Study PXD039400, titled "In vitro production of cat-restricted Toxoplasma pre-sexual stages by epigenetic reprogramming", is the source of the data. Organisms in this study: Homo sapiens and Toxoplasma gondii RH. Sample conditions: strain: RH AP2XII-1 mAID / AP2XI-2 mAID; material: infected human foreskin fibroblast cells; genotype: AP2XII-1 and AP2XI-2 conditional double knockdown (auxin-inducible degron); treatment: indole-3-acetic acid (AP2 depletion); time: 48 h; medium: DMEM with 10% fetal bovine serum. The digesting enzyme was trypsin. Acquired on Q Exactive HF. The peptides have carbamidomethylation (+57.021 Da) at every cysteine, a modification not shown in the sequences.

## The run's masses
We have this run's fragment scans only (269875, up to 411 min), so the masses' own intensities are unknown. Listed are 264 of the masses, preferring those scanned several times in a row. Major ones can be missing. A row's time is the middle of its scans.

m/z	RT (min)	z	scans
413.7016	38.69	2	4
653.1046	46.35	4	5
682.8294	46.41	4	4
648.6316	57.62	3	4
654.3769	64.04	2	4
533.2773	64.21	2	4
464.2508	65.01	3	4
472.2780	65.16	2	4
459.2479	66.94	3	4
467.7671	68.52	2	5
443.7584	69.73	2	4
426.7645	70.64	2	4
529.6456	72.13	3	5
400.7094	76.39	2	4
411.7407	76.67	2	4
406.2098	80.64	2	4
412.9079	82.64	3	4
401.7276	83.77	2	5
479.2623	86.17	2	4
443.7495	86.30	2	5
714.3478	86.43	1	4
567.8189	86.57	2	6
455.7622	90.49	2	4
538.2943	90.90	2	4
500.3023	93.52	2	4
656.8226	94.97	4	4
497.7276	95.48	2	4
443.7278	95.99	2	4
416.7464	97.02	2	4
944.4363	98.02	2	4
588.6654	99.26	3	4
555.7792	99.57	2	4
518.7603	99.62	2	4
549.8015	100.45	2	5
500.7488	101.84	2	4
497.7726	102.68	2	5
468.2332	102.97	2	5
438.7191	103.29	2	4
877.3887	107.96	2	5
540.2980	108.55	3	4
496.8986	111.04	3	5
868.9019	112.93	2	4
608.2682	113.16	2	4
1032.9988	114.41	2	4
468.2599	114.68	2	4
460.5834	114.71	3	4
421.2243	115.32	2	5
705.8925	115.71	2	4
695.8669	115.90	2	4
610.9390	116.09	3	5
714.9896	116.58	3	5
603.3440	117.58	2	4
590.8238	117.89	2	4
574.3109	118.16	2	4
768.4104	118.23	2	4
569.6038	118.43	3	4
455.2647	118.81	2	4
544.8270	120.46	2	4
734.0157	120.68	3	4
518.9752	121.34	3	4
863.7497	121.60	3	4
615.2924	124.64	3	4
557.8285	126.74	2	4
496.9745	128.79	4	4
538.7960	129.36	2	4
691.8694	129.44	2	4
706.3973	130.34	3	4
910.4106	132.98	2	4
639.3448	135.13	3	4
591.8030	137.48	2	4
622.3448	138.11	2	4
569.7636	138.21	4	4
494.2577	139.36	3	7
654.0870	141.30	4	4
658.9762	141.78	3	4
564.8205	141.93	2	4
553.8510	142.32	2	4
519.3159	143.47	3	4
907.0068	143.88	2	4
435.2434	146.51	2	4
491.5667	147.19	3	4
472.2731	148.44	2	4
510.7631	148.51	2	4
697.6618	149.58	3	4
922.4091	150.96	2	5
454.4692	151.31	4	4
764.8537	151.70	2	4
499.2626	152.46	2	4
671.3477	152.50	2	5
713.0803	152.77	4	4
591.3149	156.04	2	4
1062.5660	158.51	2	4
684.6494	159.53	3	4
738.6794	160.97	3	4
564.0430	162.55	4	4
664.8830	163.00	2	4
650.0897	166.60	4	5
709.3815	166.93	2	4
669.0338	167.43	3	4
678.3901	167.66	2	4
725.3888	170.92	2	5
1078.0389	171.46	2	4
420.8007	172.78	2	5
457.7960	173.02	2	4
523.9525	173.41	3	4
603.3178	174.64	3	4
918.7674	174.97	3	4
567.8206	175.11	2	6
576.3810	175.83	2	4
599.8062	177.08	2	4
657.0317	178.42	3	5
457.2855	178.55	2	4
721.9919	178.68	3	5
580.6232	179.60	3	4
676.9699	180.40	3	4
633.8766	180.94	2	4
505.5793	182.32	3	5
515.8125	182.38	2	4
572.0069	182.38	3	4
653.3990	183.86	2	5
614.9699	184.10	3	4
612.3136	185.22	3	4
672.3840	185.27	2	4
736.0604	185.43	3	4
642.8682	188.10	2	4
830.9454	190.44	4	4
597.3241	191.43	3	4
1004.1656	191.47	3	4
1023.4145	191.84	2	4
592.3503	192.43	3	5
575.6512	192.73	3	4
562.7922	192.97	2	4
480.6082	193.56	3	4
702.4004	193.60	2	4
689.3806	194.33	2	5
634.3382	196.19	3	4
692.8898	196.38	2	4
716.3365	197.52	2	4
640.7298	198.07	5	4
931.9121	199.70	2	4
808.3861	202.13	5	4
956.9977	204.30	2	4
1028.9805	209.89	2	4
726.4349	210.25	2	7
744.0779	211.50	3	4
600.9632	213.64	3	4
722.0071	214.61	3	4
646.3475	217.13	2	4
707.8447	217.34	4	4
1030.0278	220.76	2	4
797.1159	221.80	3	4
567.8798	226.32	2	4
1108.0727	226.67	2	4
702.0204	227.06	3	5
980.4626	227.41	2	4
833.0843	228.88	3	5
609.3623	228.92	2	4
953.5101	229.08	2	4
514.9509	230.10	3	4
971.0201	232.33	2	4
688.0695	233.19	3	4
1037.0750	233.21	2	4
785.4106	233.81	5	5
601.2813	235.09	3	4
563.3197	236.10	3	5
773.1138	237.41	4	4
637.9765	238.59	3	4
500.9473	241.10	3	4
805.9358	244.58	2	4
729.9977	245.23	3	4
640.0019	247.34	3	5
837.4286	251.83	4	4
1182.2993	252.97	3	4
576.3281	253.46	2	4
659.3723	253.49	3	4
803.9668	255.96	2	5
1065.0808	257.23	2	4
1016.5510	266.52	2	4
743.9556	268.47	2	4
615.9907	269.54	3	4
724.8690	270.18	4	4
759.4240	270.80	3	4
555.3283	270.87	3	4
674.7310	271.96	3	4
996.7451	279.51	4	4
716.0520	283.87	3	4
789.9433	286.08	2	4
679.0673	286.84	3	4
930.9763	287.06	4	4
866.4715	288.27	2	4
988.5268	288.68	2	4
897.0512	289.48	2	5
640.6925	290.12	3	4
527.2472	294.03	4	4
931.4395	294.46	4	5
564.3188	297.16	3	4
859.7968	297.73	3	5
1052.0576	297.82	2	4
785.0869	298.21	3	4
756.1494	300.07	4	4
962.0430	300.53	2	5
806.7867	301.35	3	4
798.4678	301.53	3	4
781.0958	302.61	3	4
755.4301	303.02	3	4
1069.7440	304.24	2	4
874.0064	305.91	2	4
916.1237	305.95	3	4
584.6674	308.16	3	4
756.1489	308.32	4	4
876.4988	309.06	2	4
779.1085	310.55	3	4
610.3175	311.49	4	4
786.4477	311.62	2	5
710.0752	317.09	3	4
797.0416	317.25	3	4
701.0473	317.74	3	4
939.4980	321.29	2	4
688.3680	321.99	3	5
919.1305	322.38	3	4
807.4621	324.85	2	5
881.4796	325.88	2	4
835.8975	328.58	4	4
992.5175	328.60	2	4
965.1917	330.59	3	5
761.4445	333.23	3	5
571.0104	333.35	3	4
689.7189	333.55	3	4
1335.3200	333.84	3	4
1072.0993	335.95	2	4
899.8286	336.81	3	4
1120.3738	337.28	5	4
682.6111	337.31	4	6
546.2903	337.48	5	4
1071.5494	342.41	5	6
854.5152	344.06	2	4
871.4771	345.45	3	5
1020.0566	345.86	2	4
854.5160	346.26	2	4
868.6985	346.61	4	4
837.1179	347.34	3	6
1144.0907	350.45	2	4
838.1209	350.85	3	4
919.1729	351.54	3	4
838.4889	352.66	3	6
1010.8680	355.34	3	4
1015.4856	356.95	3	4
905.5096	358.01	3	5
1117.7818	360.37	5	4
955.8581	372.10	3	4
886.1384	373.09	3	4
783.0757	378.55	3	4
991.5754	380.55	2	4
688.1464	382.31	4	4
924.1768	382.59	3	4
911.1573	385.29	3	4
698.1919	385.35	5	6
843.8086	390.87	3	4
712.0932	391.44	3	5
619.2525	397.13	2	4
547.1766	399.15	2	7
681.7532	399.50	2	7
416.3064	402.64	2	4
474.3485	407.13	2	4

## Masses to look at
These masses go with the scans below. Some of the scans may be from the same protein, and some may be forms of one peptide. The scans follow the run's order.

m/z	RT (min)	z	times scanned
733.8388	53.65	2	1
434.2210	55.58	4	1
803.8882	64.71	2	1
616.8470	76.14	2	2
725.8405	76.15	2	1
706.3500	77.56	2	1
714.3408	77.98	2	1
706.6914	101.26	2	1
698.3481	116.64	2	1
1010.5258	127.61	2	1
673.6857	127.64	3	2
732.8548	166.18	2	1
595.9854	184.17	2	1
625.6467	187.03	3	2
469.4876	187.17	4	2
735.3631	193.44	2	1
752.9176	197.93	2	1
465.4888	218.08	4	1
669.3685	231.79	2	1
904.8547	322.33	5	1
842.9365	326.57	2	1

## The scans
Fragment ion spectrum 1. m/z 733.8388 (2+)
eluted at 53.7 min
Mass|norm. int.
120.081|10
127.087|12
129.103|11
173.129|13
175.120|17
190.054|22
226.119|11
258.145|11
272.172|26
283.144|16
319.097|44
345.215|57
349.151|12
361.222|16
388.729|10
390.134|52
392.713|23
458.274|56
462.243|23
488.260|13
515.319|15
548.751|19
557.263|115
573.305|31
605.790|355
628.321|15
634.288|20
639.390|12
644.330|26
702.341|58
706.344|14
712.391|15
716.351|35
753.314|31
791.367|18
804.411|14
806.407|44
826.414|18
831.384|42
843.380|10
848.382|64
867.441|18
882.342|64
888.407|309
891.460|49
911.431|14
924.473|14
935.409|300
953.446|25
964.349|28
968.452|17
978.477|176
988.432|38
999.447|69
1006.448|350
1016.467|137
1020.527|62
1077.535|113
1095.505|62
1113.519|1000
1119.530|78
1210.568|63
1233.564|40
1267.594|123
Plausible peptides:
1. (+42.01)-M(+15.99)EAVSSSSDGLPTK, good
Source protein: choline-phosphate cytidylyltransferase (TGVEG_216930, B6KSU6, Toxoplasma gondii)
Fragment annotation: 129.103: y1-H2O, 190.054: b1, 319.097: b2, 345.215: y3, 390.134: b3, 515.319: y5, 804.411: y8, 978.477: y10, 1077.535: y11
Further peaks fit a co-eluting peptide: SLGPPQGEEDSVPR/2 at m/z 734.36, with 175.120: y1, 258.145: b3, 272.172: y2, 458.274: y4, 702.341: y6, 831.384: y7, 888.407: y8, 1016.467: y9, 1113.519: y10, 1210.568: y11, 1267.594: y12

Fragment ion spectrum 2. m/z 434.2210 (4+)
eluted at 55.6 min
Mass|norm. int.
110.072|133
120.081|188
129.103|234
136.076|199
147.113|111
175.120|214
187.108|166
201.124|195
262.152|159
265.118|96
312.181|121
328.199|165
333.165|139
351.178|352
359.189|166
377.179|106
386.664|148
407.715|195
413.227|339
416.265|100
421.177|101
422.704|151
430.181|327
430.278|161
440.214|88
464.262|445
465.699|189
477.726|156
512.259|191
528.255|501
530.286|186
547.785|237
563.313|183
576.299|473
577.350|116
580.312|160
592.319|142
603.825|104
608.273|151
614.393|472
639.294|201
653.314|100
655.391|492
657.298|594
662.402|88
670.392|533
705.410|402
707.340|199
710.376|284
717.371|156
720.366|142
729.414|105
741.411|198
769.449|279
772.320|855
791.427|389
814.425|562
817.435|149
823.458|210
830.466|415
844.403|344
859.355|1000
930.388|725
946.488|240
Plausible peptides:
1. NVHLIAGVASDEDTHR, firm
Source protein: choline-phosphate cytidylyltransferase (TGVEG_216930, B6KSU6, Toxoplasma gondii)
Fragment annotation: 110.072: imm. H, 175.120: y1, 312.181: y2, 333.165: b3-H2O, 351.178: b3, 386.664: y6++, 413.227: y3, 421.177: y7-H2O++, 430.181: y7++, 464.262: b4, 465.699: y8++, 528.255: y4, 530.286: b11-H2O++, 577.350: b5, 639.294: y5-H2O, 657.298: y5, 705.410: b7, 772.320: y6, 859.355: y7, 930.388: y8

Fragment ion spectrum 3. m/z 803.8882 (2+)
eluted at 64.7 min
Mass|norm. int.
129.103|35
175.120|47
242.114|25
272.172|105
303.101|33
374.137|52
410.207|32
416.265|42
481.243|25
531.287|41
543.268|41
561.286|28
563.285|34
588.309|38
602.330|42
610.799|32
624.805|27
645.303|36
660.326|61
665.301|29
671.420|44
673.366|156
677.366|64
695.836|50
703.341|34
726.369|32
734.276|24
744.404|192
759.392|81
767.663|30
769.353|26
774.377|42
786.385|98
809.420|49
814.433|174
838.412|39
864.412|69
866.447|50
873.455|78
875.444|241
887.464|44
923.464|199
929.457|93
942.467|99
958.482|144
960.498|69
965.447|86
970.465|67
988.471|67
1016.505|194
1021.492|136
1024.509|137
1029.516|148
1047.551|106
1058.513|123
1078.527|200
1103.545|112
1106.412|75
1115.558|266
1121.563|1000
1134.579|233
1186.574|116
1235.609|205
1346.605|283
Plausible peptides:
1. (+42.01)-MEAVSSSSDGLPTKR, fair
Source protein: choline-phosphate cytidylyltransferase (TGVEG_216930, B6KSU6, Toxoplasma gondii), if the peptide is right
Fragment annotation: 175.120: y1, 303.101: b2, 374.137: b3, 671.420: y6, 960.498: y9, 1029.516: y10-H2O, 1047.551: y10, 1134.579: y11

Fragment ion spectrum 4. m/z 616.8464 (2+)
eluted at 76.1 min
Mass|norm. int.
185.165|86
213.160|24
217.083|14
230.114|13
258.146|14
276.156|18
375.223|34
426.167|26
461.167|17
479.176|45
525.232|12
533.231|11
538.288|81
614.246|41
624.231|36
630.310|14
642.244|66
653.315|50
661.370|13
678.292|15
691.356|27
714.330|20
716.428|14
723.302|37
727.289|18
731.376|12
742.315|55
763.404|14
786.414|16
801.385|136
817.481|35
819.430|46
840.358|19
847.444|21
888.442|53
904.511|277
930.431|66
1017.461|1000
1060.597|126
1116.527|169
Plausible peptides:
1. TAGVSTTDLIVR, good
Source protein: choline-phosphate cytidylyltransferase (TGVEG_216930, B6KSU6, Toxoplasma gondii)
Fragment annotation: 230.114: b3, 716.428: y6, 817.481: y7, 904.511: y8, 1060.597: y10

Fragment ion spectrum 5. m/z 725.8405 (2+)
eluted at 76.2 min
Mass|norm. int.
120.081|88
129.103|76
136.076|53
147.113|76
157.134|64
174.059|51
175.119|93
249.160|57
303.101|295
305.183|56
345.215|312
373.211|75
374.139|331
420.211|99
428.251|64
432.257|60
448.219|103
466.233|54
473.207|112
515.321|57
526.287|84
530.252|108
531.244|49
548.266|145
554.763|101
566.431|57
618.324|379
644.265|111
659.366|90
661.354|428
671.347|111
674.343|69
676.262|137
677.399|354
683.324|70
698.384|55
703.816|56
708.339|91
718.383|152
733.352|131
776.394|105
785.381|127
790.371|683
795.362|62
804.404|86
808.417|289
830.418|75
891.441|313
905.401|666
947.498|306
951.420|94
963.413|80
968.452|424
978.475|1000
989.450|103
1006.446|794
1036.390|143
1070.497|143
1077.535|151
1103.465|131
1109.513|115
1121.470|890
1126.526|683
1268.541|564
Compared with scan 1, the neutral mass is about 16.00 Da lighter. The peaks in common include that scan's y3, y5, y8, y10 and y11. Moved by the same mass: scan 1's b1 to 174.059, b2 to 303.101, b3 to 374.139.
Plausible peptides:
1. (+42.01)-MEAVSSSSDGLPTK, firm
Source protein: choline-phosphate cytidylyltransferase (TGVEG_216930, B6KSU6, Toxoplasma gondii)
Fragment annotation: 129.103: y1-H2O, 147.113: y1, 174.059: b1, 303.101: b2, 345.215: y3, 374.139: b3, 473.207: b4, 515.321: y5, 804.404: y8, 891.441: y9, 978.475: y10, 1077.535: y11
Further peaks fit a co-eluting peptide: EPVGTCFLQDGTK/2 at m/z 726.35, with 305.183: y3, 420.211: y4, 548.266: y5, 661.354: y6, 808.417: y7, 968.452: y8, 1126.526: y10

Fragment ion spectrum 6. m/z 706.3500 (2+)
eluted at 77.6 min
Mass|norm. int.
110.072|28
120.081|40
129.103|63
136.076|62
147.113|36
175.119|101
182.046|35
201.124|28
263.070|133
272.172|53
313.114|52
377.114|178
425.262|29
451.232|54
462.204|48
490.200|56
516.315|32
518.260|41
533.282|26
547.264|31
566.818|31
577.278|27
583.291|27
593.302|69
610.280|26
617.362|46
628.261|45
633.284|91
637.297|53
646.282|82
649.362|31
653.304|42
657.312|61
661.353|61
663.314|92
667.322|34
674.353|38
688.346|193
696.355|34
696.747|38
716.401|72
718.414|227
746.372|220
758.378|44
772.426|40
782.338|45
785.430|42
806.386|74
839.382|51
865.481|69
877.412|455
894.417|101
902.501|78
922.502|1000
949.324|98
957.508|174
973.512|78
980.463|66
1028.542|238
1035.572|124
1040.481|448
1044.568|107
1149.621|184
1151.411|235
Plausible peptides:
1. DM(+15.99)NIGFTTANAIK, firm
Source protein: choline-phosphate cytidylyltransferase (TGVEG_216930, B6KSU6, Toxoplasma gondii)
Fragment annotation: 120.081: imm. F, 129.103: y1-H2O, 147.113: y1, 263.070: b2, 313.114: b3-CH4SO, 377.114: b3, 462.204: a4, 490.200: b4, 516.315: y5, 617.362: y6, 674.353: prec-CH4SO++, 718.414: y7, 865.481: y8, 922.502: y9, 1149.621: y11
Further peaks fit a co-eluting peptide: GANEYMLDEVDR/2 at m/z 706.31, with 175.119: y1, 518.260: y4, 633.284: y5, 746.372: y6, 877.412: y7, 1040.481: y8

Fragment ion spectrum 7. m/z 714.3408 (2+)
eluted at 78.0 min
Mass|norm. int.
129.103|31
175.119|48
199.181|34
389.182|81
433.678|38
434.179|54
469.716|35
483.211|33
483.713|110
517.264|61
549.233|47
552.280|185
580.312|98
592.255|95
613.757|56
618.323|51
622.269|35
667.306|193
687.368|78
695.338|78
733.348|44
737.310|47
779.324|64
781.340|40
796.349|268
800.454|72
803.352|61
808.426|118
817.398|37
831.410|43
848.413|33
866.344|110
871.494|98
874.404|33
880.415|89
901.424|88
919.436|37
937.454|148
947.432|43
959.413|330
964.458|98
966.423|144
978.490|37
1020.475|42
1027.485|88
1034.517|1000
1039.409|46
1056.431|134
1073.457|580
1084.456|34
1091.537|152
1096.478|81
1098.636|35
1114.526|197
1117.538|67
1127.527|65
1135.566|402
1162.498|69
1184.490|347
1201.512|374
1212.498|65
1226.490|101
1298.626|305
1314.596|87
Plausible peptides:
1. ILQNYEDYVDR, good
Source protein: choline-phosphate cytidylyltransferase (TGVEG_216930, B6KSU6, Toxoplasma gondii)
Fragment annotation: 175.119: y1, 199.181: a2, 552.280: y4, 592.255: y9-H2O++, 667.306: y5, 779.324: y6-NH3, 796.349: y6, 959.413: y7, 1056.431: y8-NH3, 1073.457: y8, 1184.490: y9-NH3, 1201.512: y9, 1314.596: y10
Further peaks fit a co-eluting peptide: KYTPEIDELYR/2 at m/z 713.87, with 580.312: y4, 695.338: y5, 808.426: y6, 1034.517: y8, 1135.566: y9, 1298.626: y10

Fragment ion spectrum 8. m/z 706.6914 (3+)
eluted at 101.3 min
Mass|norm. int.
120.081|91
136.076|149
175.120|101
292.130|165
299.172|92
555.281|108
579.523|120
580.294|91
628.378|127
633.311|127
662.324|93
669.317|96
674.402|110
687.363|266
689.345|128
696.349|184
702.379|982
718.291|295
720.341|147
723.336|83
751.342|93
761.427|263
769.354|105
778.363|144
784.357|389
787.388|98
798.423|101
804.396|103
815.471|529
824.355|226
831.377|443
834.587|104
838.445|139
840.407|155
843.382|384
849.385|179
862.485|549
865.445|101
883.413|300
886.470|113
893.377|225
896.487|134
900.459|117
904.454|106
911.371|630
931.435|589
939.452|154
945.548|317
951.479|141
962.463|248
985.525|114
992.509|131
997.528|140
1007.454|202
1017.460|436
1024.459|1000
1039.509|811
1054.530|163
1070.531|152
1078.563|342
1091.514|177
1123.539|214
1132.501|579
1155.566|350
Plausible peptides:
1. LQTDHSSIGTSETSCLLLR, good
Source protein: ubiquitinyl hydrolase 1 (BN1205_101000, A0A0F7VAU1, Toxoplasma gondii)
Fragment annotation: 175.120: y1, 674.402: y5, 751.342: b7-H2O, 761.427: y6, 769.354: b7, 862.485: y7, 939.452: b9, 1078.563: y9

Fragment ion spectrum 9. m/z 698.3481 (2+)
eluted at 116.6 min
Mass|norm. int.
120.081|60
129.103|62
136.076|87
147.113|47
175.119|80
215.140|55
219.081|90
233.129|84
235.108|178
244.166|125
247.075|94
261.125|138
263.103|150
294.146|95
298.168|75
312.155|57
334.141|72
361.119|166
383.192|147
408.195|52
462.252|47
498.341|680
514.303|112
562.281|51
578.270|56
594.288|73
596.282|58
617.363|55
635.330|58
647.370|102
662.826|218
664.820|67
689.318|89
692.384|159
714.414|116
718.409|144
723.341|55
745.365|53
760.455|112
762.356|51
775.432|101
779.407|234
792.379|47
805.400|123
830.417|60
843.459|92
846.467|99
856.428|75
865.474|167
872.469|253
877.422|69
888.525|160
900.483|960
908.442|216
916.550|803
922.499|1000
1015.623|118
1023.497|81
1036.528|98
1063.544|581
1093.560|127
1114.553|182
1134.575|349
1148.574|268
Against scan 6, this peptide measures about 16.00 Da lighter. Recurring here: that scan's y1, y6, y7, y8 and y9. Shifted by that mass: that scan's b3 to 361.119.
Plausible peptides:
1. DMNIGFTTANAIK, good
Source protein: choline-phosphate cytidylyltransferase (TGVEG_216930, B6KSU6, Toxoplasma gondii)
Fragment annotation: 120.081: imm. F, 129.103: y1-H2O, 147.113: y1, 219.081: a2, 247.075: b2, 361.119: b3, 617.363: y6, 718.409: y7, 865.474: y8, 922.499: y9

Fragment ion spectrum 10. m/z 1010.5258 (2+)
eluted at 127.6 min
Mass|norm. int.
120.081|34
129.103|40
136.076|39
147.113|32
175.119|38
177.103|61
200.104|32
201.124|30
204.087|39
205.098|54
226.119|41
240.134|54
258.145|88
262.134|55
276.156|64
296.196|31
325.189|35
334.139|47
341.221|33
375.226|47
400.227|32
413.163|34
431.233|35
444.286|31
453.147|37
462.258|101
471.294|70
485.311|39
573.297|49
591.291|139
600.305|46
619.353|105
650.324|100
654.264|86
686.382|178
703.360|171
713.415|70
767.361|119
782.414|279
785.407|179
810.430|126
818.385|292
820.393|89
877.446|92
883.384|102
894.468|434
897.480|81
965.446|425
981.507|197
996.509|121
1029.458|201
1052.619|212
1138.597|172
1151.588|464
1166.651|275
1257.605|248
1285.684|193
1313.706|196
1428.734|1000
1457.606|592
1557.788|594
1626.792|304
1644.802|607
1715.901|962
Plausible peptides:
1. VTLTDRPLGVNFDESVEK as its M+1 isotope, firm
Source protein: choline-phosphate cytidylyltransferase (TGVEG_216930, B6KSU6, Toxoplasma gondii)
Fragment annotation: 120.081: imm. F, 129.103: y1-H2O, 147.113: y1, 201.124: b2, 258.145: y2-H2O, 276.156: y2, 296.196: b3-H2O, 375.226: y3, 462.258: y4, 573.297: y5-H2O, 591.291: y5, 686.382: b6, 1052.619: b10, 1166.651: b11, 1313.706: b12, 1428.734: b13, 1557.788: b14, 1626.792: b15-H2O, 1644.802: b15

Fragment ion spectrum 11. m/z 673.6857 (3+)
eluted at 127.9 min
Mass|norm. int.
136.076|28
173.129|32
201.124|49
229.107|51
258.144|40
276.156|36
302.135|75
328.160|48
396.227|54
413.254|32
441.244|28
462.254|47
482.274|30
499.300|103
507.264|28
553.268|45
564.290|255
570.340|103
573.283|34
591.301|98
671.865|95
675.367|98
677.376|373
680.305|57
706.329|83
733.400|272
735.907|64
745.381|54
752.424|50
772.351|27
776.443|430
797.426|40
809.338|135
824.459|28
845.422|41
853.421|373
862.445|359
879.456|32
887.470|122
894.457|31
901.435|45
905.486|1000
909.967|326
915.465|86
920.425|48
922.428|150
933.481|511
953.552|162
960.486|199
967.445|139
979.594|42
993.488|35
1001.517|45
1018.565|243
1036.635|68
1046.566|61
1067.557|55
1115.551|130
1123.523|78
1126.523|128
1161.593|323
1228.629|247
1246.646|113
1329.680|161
Plausible peptides:
1. VTLTDRPLGVNFDESVEK, firm
Source protein: choline-phosphate cytidylyltransferase (TGVEG_216930, B6KSU6, Toxoplasma gondii)
Fragment annotation: 173.129: a2, 201.124: b2, 258.144: y2-H2O, 276.156: y2, 462.254: y4, 482.274: internal DRPL, 553.268: y10-H2O++, 573.283: y5-H2O, 591.301: y5, 706.329: y6, 745.381: y13++, 853.421: y15++, 901.435: y16-NH3++, 909.967: y16++, 953.552: b9, 960.486: y17++, 967.445: y8, 1123.523: y10
Further peaks fit a co-eluting peptide: SVDLAEYAPNLR/2 at m/z 674.35, with 302.135: b3, 499.300: y4, 570.340: y5, 733.400: y6, 862.445: y7, 933.481: y8, 1046.566: y9, 1161.593: y10

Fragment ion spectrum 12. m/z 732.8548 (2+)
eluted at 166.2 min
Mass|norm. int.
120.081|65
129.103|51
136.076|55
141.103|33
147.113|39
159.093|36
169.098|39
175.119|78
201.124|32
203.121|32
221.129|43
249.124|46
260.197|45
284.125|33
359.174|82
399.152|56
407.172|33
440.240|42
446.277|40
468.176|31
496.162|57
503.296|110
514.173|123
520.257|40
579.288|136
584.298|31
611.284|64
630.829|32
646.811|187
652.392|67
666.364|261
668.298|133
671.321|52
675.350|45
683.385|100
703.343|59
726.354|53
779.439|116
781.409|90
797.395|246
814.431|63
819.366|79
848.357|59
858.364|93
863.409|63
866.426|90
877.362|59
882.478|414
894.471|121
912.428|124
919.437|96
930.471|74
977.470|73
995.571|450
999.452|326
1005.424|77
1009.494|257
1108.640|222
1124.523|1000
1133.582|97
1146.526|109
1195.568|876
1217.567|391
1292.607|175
Plausible peptides:
1. TAPADDDIYGWLK, firm
Source protein: choline-phosphate cytidylyltransferase (TGVEG_216930, B6KSU6, Toxoplasma gondii)
Fragment annotation: 129.103: y1-H2O, 136.076: imm. Y, 147.113: y1, 159.093: imm. W, 260.197: y2, 284.125: internal PAD, 399.152: internal PADD, 407.172: internal YGW, 446.277: y3, 503.296: y4, 520.257: internal IYGW, 646.811: y11++, 666.364: y5, 779.439: y6, 894.471: y7, 1009.494: y8, 1124.523: y9, 1195.568: y10, 1292.607: y11

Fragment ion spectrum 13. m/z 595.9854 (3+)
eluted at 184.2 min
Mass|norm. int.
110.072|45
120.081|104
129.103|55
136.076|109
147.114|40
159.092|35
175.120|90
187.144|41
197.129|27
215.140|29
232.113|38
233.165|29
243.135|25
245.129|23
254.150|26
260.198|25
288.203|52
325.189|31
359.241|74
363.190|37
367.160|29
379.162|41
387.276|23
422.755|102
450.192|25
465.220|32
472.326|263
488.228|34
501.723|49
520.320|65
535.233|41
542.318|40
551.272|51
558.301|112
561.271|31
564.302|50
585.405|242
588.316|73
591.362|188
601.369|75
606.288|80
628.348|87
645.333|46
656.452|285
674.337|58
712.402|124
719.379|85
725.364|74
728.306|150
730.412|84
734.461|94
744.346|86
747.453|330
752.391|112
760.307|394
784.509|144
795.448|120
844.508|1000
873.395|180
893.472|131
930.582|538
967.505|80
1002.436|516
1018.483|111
Plausible peptides:
1. TEEREDLEQAILAIR, firm
Source protein: ubiquitinyl hydrolase 1 (BN1205_101000, A0A0F7VAU1, Toxoplasma gondii)
Fragment annotation: 175.120: y1, 288.203: y2, 359.241: y3, 472.326: y4, 501.723: b8++, 585.405: y5, 656.452: y6, 760.307: b6, 784.509: y7, 873.395: b7, 893.472: prec++, 1002.436: b8

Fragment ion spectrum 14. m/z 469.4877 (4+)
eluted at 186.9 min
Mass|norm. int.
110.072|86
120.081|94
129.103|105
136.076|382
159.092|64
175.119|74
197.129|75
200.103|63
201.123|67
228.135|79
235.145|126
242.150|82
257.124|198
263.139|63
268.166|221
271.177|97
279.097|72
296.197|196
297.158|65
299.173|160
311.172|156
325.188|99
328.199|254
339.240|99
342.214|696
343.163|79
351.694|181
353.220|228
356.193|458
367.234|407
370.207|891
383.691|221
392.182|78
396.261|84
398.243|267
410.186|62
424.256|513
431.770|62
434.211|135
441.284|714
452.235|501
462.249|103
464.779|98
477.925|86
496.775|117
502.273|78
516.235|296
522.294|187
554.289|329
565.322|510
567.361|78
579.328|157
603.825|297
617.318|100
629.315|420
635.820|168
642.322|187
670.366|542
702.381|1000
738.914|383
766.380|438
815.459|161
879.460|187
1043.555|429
Plausible peptides:
1. VYADGVYDLLHLGHM(+15.99)R, firm
Source protein: choline-phosphate cytidylyltransferase (TGVEG_216930, B6KSU6, Toxoplasma gondii)
Fragment annotation: 110.072: imm. H, 136.076: imm. Y, 175.119: y1, 235.145: a2, 263.139: b2, 351.694: y6-CH4SO++, 383.691: y6++, 452.235: y4-CH4SO, 464.779: y8-CH4SO++, 496.775: y8++, 516.235: y4, 522.294: y9-CH4SO++, 554.289: y9++, 565.322: y5-CH4SO, 603.825: y10-CH4SO++, 629.315: y5, 635.820: y10++, 702.381: y6-CH4SO, 766.380: y6, 815.459: y7-CH4SO, 879.460: y7

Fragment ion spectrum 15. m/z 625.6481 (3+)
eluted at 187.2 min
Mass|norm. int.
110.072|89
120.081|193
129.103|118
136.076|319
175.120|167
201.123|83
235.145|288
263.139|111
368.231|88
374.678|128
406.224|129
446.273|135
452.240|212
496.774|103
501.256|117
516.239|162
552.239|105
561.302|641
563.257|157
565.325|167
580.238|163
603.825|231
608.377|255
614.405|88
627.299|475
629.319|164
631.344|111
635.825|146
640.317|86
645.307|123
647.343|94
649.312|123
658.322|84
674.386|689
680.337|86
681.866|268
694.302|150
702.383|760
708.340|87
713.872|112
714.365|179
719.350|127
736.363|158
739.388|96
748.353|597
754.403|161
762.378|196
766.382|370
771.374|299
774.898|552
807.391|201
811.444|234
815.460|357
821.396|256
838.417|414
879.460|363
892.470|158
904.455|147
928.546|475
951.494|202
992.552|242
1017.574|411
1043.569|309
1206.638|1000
The same neutral mass as scan 14, at another charge and at about the same time. Recurring here: that scan's b2, y1, y4, y5, y6, y7, y8++ and y10++.
Plausible peptides:
1. VYADGVYDLLHLGHM(+15.99)R, firm
Source protein: choline-phosphate cytidylyltransferase (TGVEG_216930, B6KSU6, Toxoplasma gondii)
Fragment annotation: 110.072: imm. H, 136.076: imm. Y, 175.120: y1, 235.145: a2, 263.139: b2, 452.240: y4-CH4SO, 496.774: y8++, 516.239: y4, 565.325: y5-CH4SO, 603.825: y10-CH4SO++, 627.299: y10-NH3++, 629.319: y5, 635.825: y10++, 680.337: b12++, 681.866: y12-CH4SO++, 702.383: y6-CH4SO, 713.872: y12++, 762.378: y13-H2O++, 766.382: y6, 771.374: y13++, 815.460: y7-CH4SO, 879.460: y7, 928.546: y8-CH4SO, 992.552: y8, 1206.638: y10-CH4SO

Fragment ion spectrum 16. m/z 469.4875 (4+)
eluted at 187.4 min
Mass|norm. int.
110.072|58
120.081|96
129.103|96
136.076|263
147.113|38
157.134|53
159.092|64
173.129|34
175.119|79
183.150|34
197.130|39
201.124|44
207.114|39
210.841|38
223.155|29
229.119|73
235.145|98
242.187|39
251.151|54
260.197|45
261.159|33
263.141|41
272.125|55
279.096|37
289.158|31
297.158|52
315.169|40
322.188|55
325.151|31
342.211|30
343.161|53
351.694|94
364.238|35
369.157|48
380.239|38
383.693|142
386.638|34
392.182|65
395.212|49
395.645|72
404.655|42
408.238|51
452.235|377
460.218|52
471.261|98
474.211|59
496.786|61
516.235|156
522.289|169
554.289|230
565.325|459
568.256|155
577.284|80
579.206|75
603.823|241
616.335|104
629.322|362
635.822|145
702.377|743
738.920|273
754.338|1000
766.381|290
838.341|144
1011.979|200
Same precursor as scan 14. The peaks in common include that scan's b2, y1, y4, y5, y6, y6++, y9++ and y10++.
Plausible peptides:
1. VYADGVYDLLHLGHM(+15.99)R, firm
Source protein: choline-phosphate cytidylyltransferase (TGVEG_216930, B6KSU6, Toxoplasma gondii)
Fragment annotation: 110.072: imm. H, 136.076: imm. Y, 175.119: y1, 235.145: a2, 263.141: b2, 272.125: internal DGV, 343.161: internal ADGV, 351.694: y6-CH4SO++, 364.238: internal LLH, 383.693: y6++, 392.182: internal YDL, 452.235: y4-CH4SO, 516.235: y4, 522.289: y9-CH4SO++, 554.289: y9++, 565.325: y5-CH4SO, 603.823: y10-CH4SO++, 629.322: y5, 635.822: y10++, 702.377: y6-CH4SO, 766.381: y6

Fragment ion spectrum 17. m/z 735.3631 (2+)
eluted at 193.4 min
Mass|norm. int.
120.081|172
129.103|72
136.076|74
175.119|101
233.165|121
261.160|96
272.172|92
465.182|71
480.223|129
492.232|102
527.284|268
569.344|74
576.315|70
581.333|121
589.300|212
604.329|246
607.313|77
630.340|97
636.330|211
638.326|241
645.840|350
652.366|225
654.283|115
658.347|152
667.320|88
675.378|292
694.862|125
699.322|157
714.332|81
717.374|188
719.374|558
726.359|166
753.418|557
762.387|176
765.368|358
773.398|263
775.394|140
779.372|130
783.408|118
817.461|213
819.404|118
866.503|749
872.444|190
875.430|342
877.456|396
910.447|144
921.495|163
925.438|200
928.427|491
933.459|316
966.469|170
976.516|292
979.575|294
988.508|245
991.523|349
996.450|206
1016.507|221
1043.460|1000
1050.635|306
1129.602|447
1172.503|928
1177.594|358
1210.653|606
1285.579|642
Plausible peptides:
1. ALLEDYEFWQR, firm
Source protein: ubiquitinyl hydrolase 1 (BN1205_101000, A0A0F7VAU1, Toxoplasma gondii)
Fragment annotation: 120.081: imm. F, 136.076: imm. Y, 175.119: y1, 636.330: y4, 726.359: prec-H2O++, 765.368: y5, 928.427: y6, 1043.460: y7, 1172.503: y8, 1285.579: y9

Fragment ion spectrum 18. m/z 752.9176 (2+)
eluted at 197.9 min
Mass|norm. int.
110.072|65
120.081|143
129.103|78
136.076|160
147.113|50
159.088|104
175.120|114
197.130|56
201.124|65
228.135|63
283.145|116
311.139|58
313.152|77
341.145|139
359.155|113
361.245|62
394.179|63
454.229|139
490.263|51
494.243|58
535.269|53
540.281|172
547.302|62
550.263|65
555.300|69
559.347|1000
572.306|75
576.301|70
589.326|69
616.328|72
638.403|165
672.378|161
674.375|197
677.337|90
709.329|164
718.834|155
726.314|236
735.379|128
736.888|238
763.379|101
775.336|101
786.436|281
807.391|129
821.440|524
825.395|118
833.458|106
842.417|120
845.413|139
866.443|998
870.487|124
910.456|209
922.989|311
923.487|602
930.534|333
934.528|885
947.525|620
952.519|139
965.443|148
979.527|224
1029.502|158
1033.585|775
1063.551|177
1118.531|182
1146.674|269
Plausible peptides:
1. ETGAIVLFDPTTLK, firm
Source protein: ubiquitinyl hydrolase 1 (BN1205_101000, A0A0F7VAU1, Toxoplasma gondii)
Fragment annotation: 120.081: imm. F, 129.103: y1-H2O, 147.113: y1, 341.145: b4-H2O, 359.155: b4, 361.245: y3, 454.229: b5-H2O, 559.347: y5, 674.375: y6, 821.440: y7, 934.528: y8, 1033.585: y9, 1146.674: y10

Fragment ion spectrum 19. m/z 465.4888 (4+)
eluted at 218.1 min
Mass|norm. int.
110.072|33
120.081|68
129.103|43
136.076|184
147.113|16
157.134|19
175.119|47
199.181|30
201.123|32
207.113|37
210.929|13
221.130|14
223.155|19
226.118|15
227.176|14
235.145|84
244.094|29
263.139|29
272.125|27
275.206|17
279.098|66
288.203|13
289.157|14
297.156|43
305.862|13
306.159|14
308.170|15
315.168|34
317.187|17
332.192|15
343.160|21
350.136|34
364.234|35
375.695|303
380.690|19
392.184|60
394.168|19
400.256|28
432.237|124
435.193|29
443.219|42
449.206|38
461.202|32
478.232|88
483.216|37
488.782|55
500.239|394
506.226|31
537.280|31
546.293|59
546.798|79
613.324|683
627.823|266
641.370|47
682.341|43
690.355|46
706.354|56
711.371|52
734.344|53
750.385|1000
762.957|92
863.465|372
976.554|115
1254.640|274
Against scan 16, this peptide measures about 15.99 Da lighter. The peaks in common include scan 16's b2 and y1. Shifted by that mass, divided by the ion's charge: scan 16's y4 to 500.239, y5 to 613.324, y6 to 750.385, y6++ to 375.695, y9++ to 546.293.
Plausible peptides:
1. VYADGVYDLLHLGHMR, firm
Source protein: choline-phosphate cytidylyltransferase (TGVEG_216930, B6KSU6, Toxoplasma gondii)
Fragment annotation: 110.072: imm. H, 136.076: imm. Y, 175.119: y1, 199.181: internal LL-CO, 227.176: internal LL, 235.145: a2, 244.094: internal ADG, 263.139: b2, 272.125: internal DGV, 279.098: internal YD, 306.159: y2, 308.170: internal HLG, 343.160: internal ADGV, 350.136: internal YAD, 364.234: internal LLH, 375.695: y6++, 392.184: internal YDL, 432.237: y7++, 443.219: y3, 449.206: b4, 478.232: a5, 483.216: y4-NH3, 488.782: y8++, 500.239: y4, 506.226: b5, 546.293: y9++, 546.798: y9++ M+1, 613.324: y5, 627.823: y10++, 750.385: y6, 863.465: y7, 976.554: y8, 1254.640: y10

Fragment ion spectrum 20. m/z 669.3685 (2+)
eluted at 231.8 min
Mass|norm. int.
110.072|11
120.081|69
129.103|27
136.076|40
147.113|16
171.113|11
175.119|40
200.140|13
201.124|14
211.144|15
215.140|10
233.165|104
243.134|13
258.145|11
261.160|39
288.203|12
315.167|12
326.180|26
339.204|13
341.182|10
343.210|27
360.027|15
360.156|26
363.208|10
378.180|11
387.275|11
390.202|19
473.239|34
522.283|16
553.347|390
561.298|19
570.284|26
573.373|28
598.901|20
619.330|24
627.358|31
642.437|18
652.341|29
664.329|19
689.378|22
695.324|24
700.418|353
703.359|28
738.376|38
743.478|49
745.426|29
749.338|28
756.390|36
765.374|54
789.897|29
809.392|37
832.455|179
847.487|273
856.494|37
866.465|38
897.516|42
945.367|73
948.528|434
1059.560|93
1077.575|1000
Plausible peptides:
1. FIETFFPLPAR, firm
Source protein: ubiquitinyl hydrolase 1 (BN1205_101000, A0A0F7VAU1, Toxoplasma gondii)
Fragment annotation: 120.081: imm. F, 175.119: y1, 211.144: internal PL, 215.140: internal IE-CO, 233.165: a2, 243.134: internal IE, 261.160: b2, 326.180: y3-NH3, 343.210: y3, 390.202: b3, 473.239: b4-H2O, 553.347: y5, 700.418: y6, 847.487: y7, 948.528: y8, 1059.560: y9-H2O, 1077.575: y9

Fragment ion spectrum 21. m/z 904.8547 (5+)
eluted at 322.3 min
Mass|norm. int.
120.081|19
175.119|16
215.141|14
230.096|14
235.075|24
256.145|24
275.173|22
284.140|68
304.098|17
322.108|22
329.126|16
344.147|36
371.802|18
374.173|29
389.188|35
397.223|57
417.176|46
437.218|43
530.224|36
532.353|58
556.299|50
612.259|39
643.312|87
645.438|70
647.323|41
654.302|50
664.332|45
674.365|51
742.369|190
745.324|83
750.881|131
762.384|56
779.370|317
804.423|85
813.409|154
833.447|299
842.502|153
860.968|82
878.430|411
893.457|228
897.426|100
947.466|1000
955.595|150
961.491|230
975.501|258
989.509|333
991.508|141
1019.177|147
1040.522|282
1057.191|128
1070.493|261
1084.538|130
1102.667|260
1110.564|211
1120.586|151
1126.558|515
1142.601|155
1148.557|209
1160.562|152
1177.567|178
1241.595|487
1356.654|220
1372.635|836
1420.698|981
Plausible peptides:
1. WVDEVIAPCPWILTPEFIEEHKIDFVAHDAEPYQAVQK, good
Source protein: choline-phosphate cytidylyltransferase (TGVEG_216930, B6KSU6, Toxoplasma gondii)
Fragment annotation: 120.081: imm. F, 275.173: y2, 329.126: internal APC, 344.147: internal VDE, 374.173: internal PEF, 397.223: internal PWI, 530.224: b4, 643.312: y11++, 654.302: internal PCPWI, 742.369: b6, 813.409: b7, 833.447: y7, 947.466: y24+++, 1070.493: b9, 1148.557: y10, 1177.567: y20++, 1356.654: y12, 1420.698: y24++

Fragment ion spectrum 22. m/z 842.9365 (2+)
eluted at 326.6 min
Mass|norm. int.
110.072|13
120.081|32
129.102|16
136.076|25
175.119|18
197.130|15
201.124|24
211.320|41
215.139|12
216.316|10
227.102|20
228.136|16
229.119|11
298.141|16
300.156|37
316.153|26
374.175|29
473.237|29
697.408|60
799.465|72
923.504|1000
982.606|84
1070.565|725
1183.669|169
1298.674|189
Plausible peptides:
1. SDIADLFPEFVYLR, firm
Source protein: ubiquitinyl hydrolase 1 (BN1205_101000, A0A0F7VAU1, Toxoplasma gondii)
Fragment annotation: 120.081: imm. F, 136.076: imm. Y, 175.119: y1, 201.124: internal DI-CO, 227.102: internal PE, 229.119: internal DI, 298.141: b3-H2O, 300.156: internal DIA, 316.153: b3, 374.175: internal FPE, 697.408: y5, 923.504: y7, 1070.565: y8, 1183.669: y9, 1298.674: y10

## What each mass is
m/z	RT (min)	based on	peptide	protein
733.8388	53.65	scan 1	(+42.01)-M(+15.99)EAVSSSSDGLPTK	choline-phosphate cytidylyltransferase (B6KSU6)
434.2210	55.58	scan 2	NVHLIAGVASDEDTHR	choline-phosphate cytidylyltransferase (B6KSU6)
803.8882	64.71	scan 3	(+42.01)-MEAVSSSSDGLPTKR (uncertain)	choline-phosphate cytidylyltransferase (B6KSU6), if the peptide is right
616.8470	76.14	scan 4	TAGVSTTDLIVR	choline-phosphate cytidylyltransferase (B6KSU6)
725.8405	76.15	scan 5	(+42.01)-MEAVSSSSDGLPTK	choline-phosphate cytidylyltransferase (B6KSU6)
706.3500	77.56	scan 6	DM(+15.99)NIGFTTANAIK	choline-phosphate cytidylyltransferase (B6KSU6)
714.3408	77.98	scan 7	ILQNYEDYVDR	choline-phosphate cytidylyltransferase (B6KSU6)
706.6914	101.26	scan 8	LQTDHSSIGTSETSCLLLR	ubiquitinyl hydrolase 1 (A0A0F7VAU1)
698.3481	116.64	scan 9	DMNIGFTTANAIK	choline-phosphate cytidylyltransferase (B6KSU6)
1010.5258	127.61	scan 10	VTLTDRPLGVNFDESVEK as its M+1 isotope	choline-phosphate cytidylyltransferase (B6KSU6)
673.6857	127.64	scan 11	VTLTDRPLGVNFDESVEK	choline-phosphate cytidylyltransferase (B6KSU6)
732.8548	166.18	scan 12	TAPADDDIYGWLK	choline-phosphate cytidylyltransferase (B6KSU6)
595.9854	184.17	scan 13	TEEREDLEQAILAIR	ubiquitinyl hydrolase 1 (A0A0F7VAU1)
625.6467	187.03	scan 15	VYADGVYDLLHLGHM(+15.99)R	choline-phosphate cytidylyltransferase (B6KSU6)
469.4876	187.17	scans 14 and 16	VYADGVYDLLHLGHM(+15.99)R	choline-phosphate cytidylyltransferase (B6KSU6)
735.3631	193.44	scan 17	ALLEDYEFWQR	ubiquitinyl hydrolase 1 (A0A0F7VAU1)
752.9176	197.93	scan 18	ETGAIVLFDPTTLK	ubiquitinyl hydrolase 1 (A0A0F7VAU1)
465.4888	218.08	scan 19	VYADGVYDLLHLGHMR	choline-phosphate cytidylyltransferase (B6KSU6)
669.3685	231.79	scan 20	FIETFFPLPAR	ubiquitinyl hydrolase 1 (A0A0F7VAU1)
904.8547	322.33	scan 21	WVDEVIAPCPWILTPEFIEEHKIDFVAHDAEPYQAVQK	choline-phosphate cytidylyltransferase (B6KSU6)
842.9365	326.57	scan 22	SDIADLFPEFVYLR	ubiquitinyl hydrolase 1 (A0A0F7VAU1)

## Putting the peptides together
- Scans 1, 2, 4, 5, 6, 7, 9, 10, 11, 12, 14, 15, 16, 19 and 21: 9 peptides of choline-phosphate cytidylyltransferase (TGVEG_216930, B6KSU6, Toxoplasma gondii). These scans cover residues 1-14, 53-68, 79-94, 115-152, 169-181, 192-214, 224-236 and 255-272 of its 329 residues. Scan 3 may belong here too.
- Scans 8, 13, 17, 18, 20 and 22: 6 peptides of ubiquitinyl hydrolase 1 (BN1205_101000, A0A0F7VAU1, Toxoplasma gondii). These scans cover residues 1040-1053, 2341-2351, 3833-3847, 4015-4028, 5163-5181 and 6172-6182 of its 6402 residues.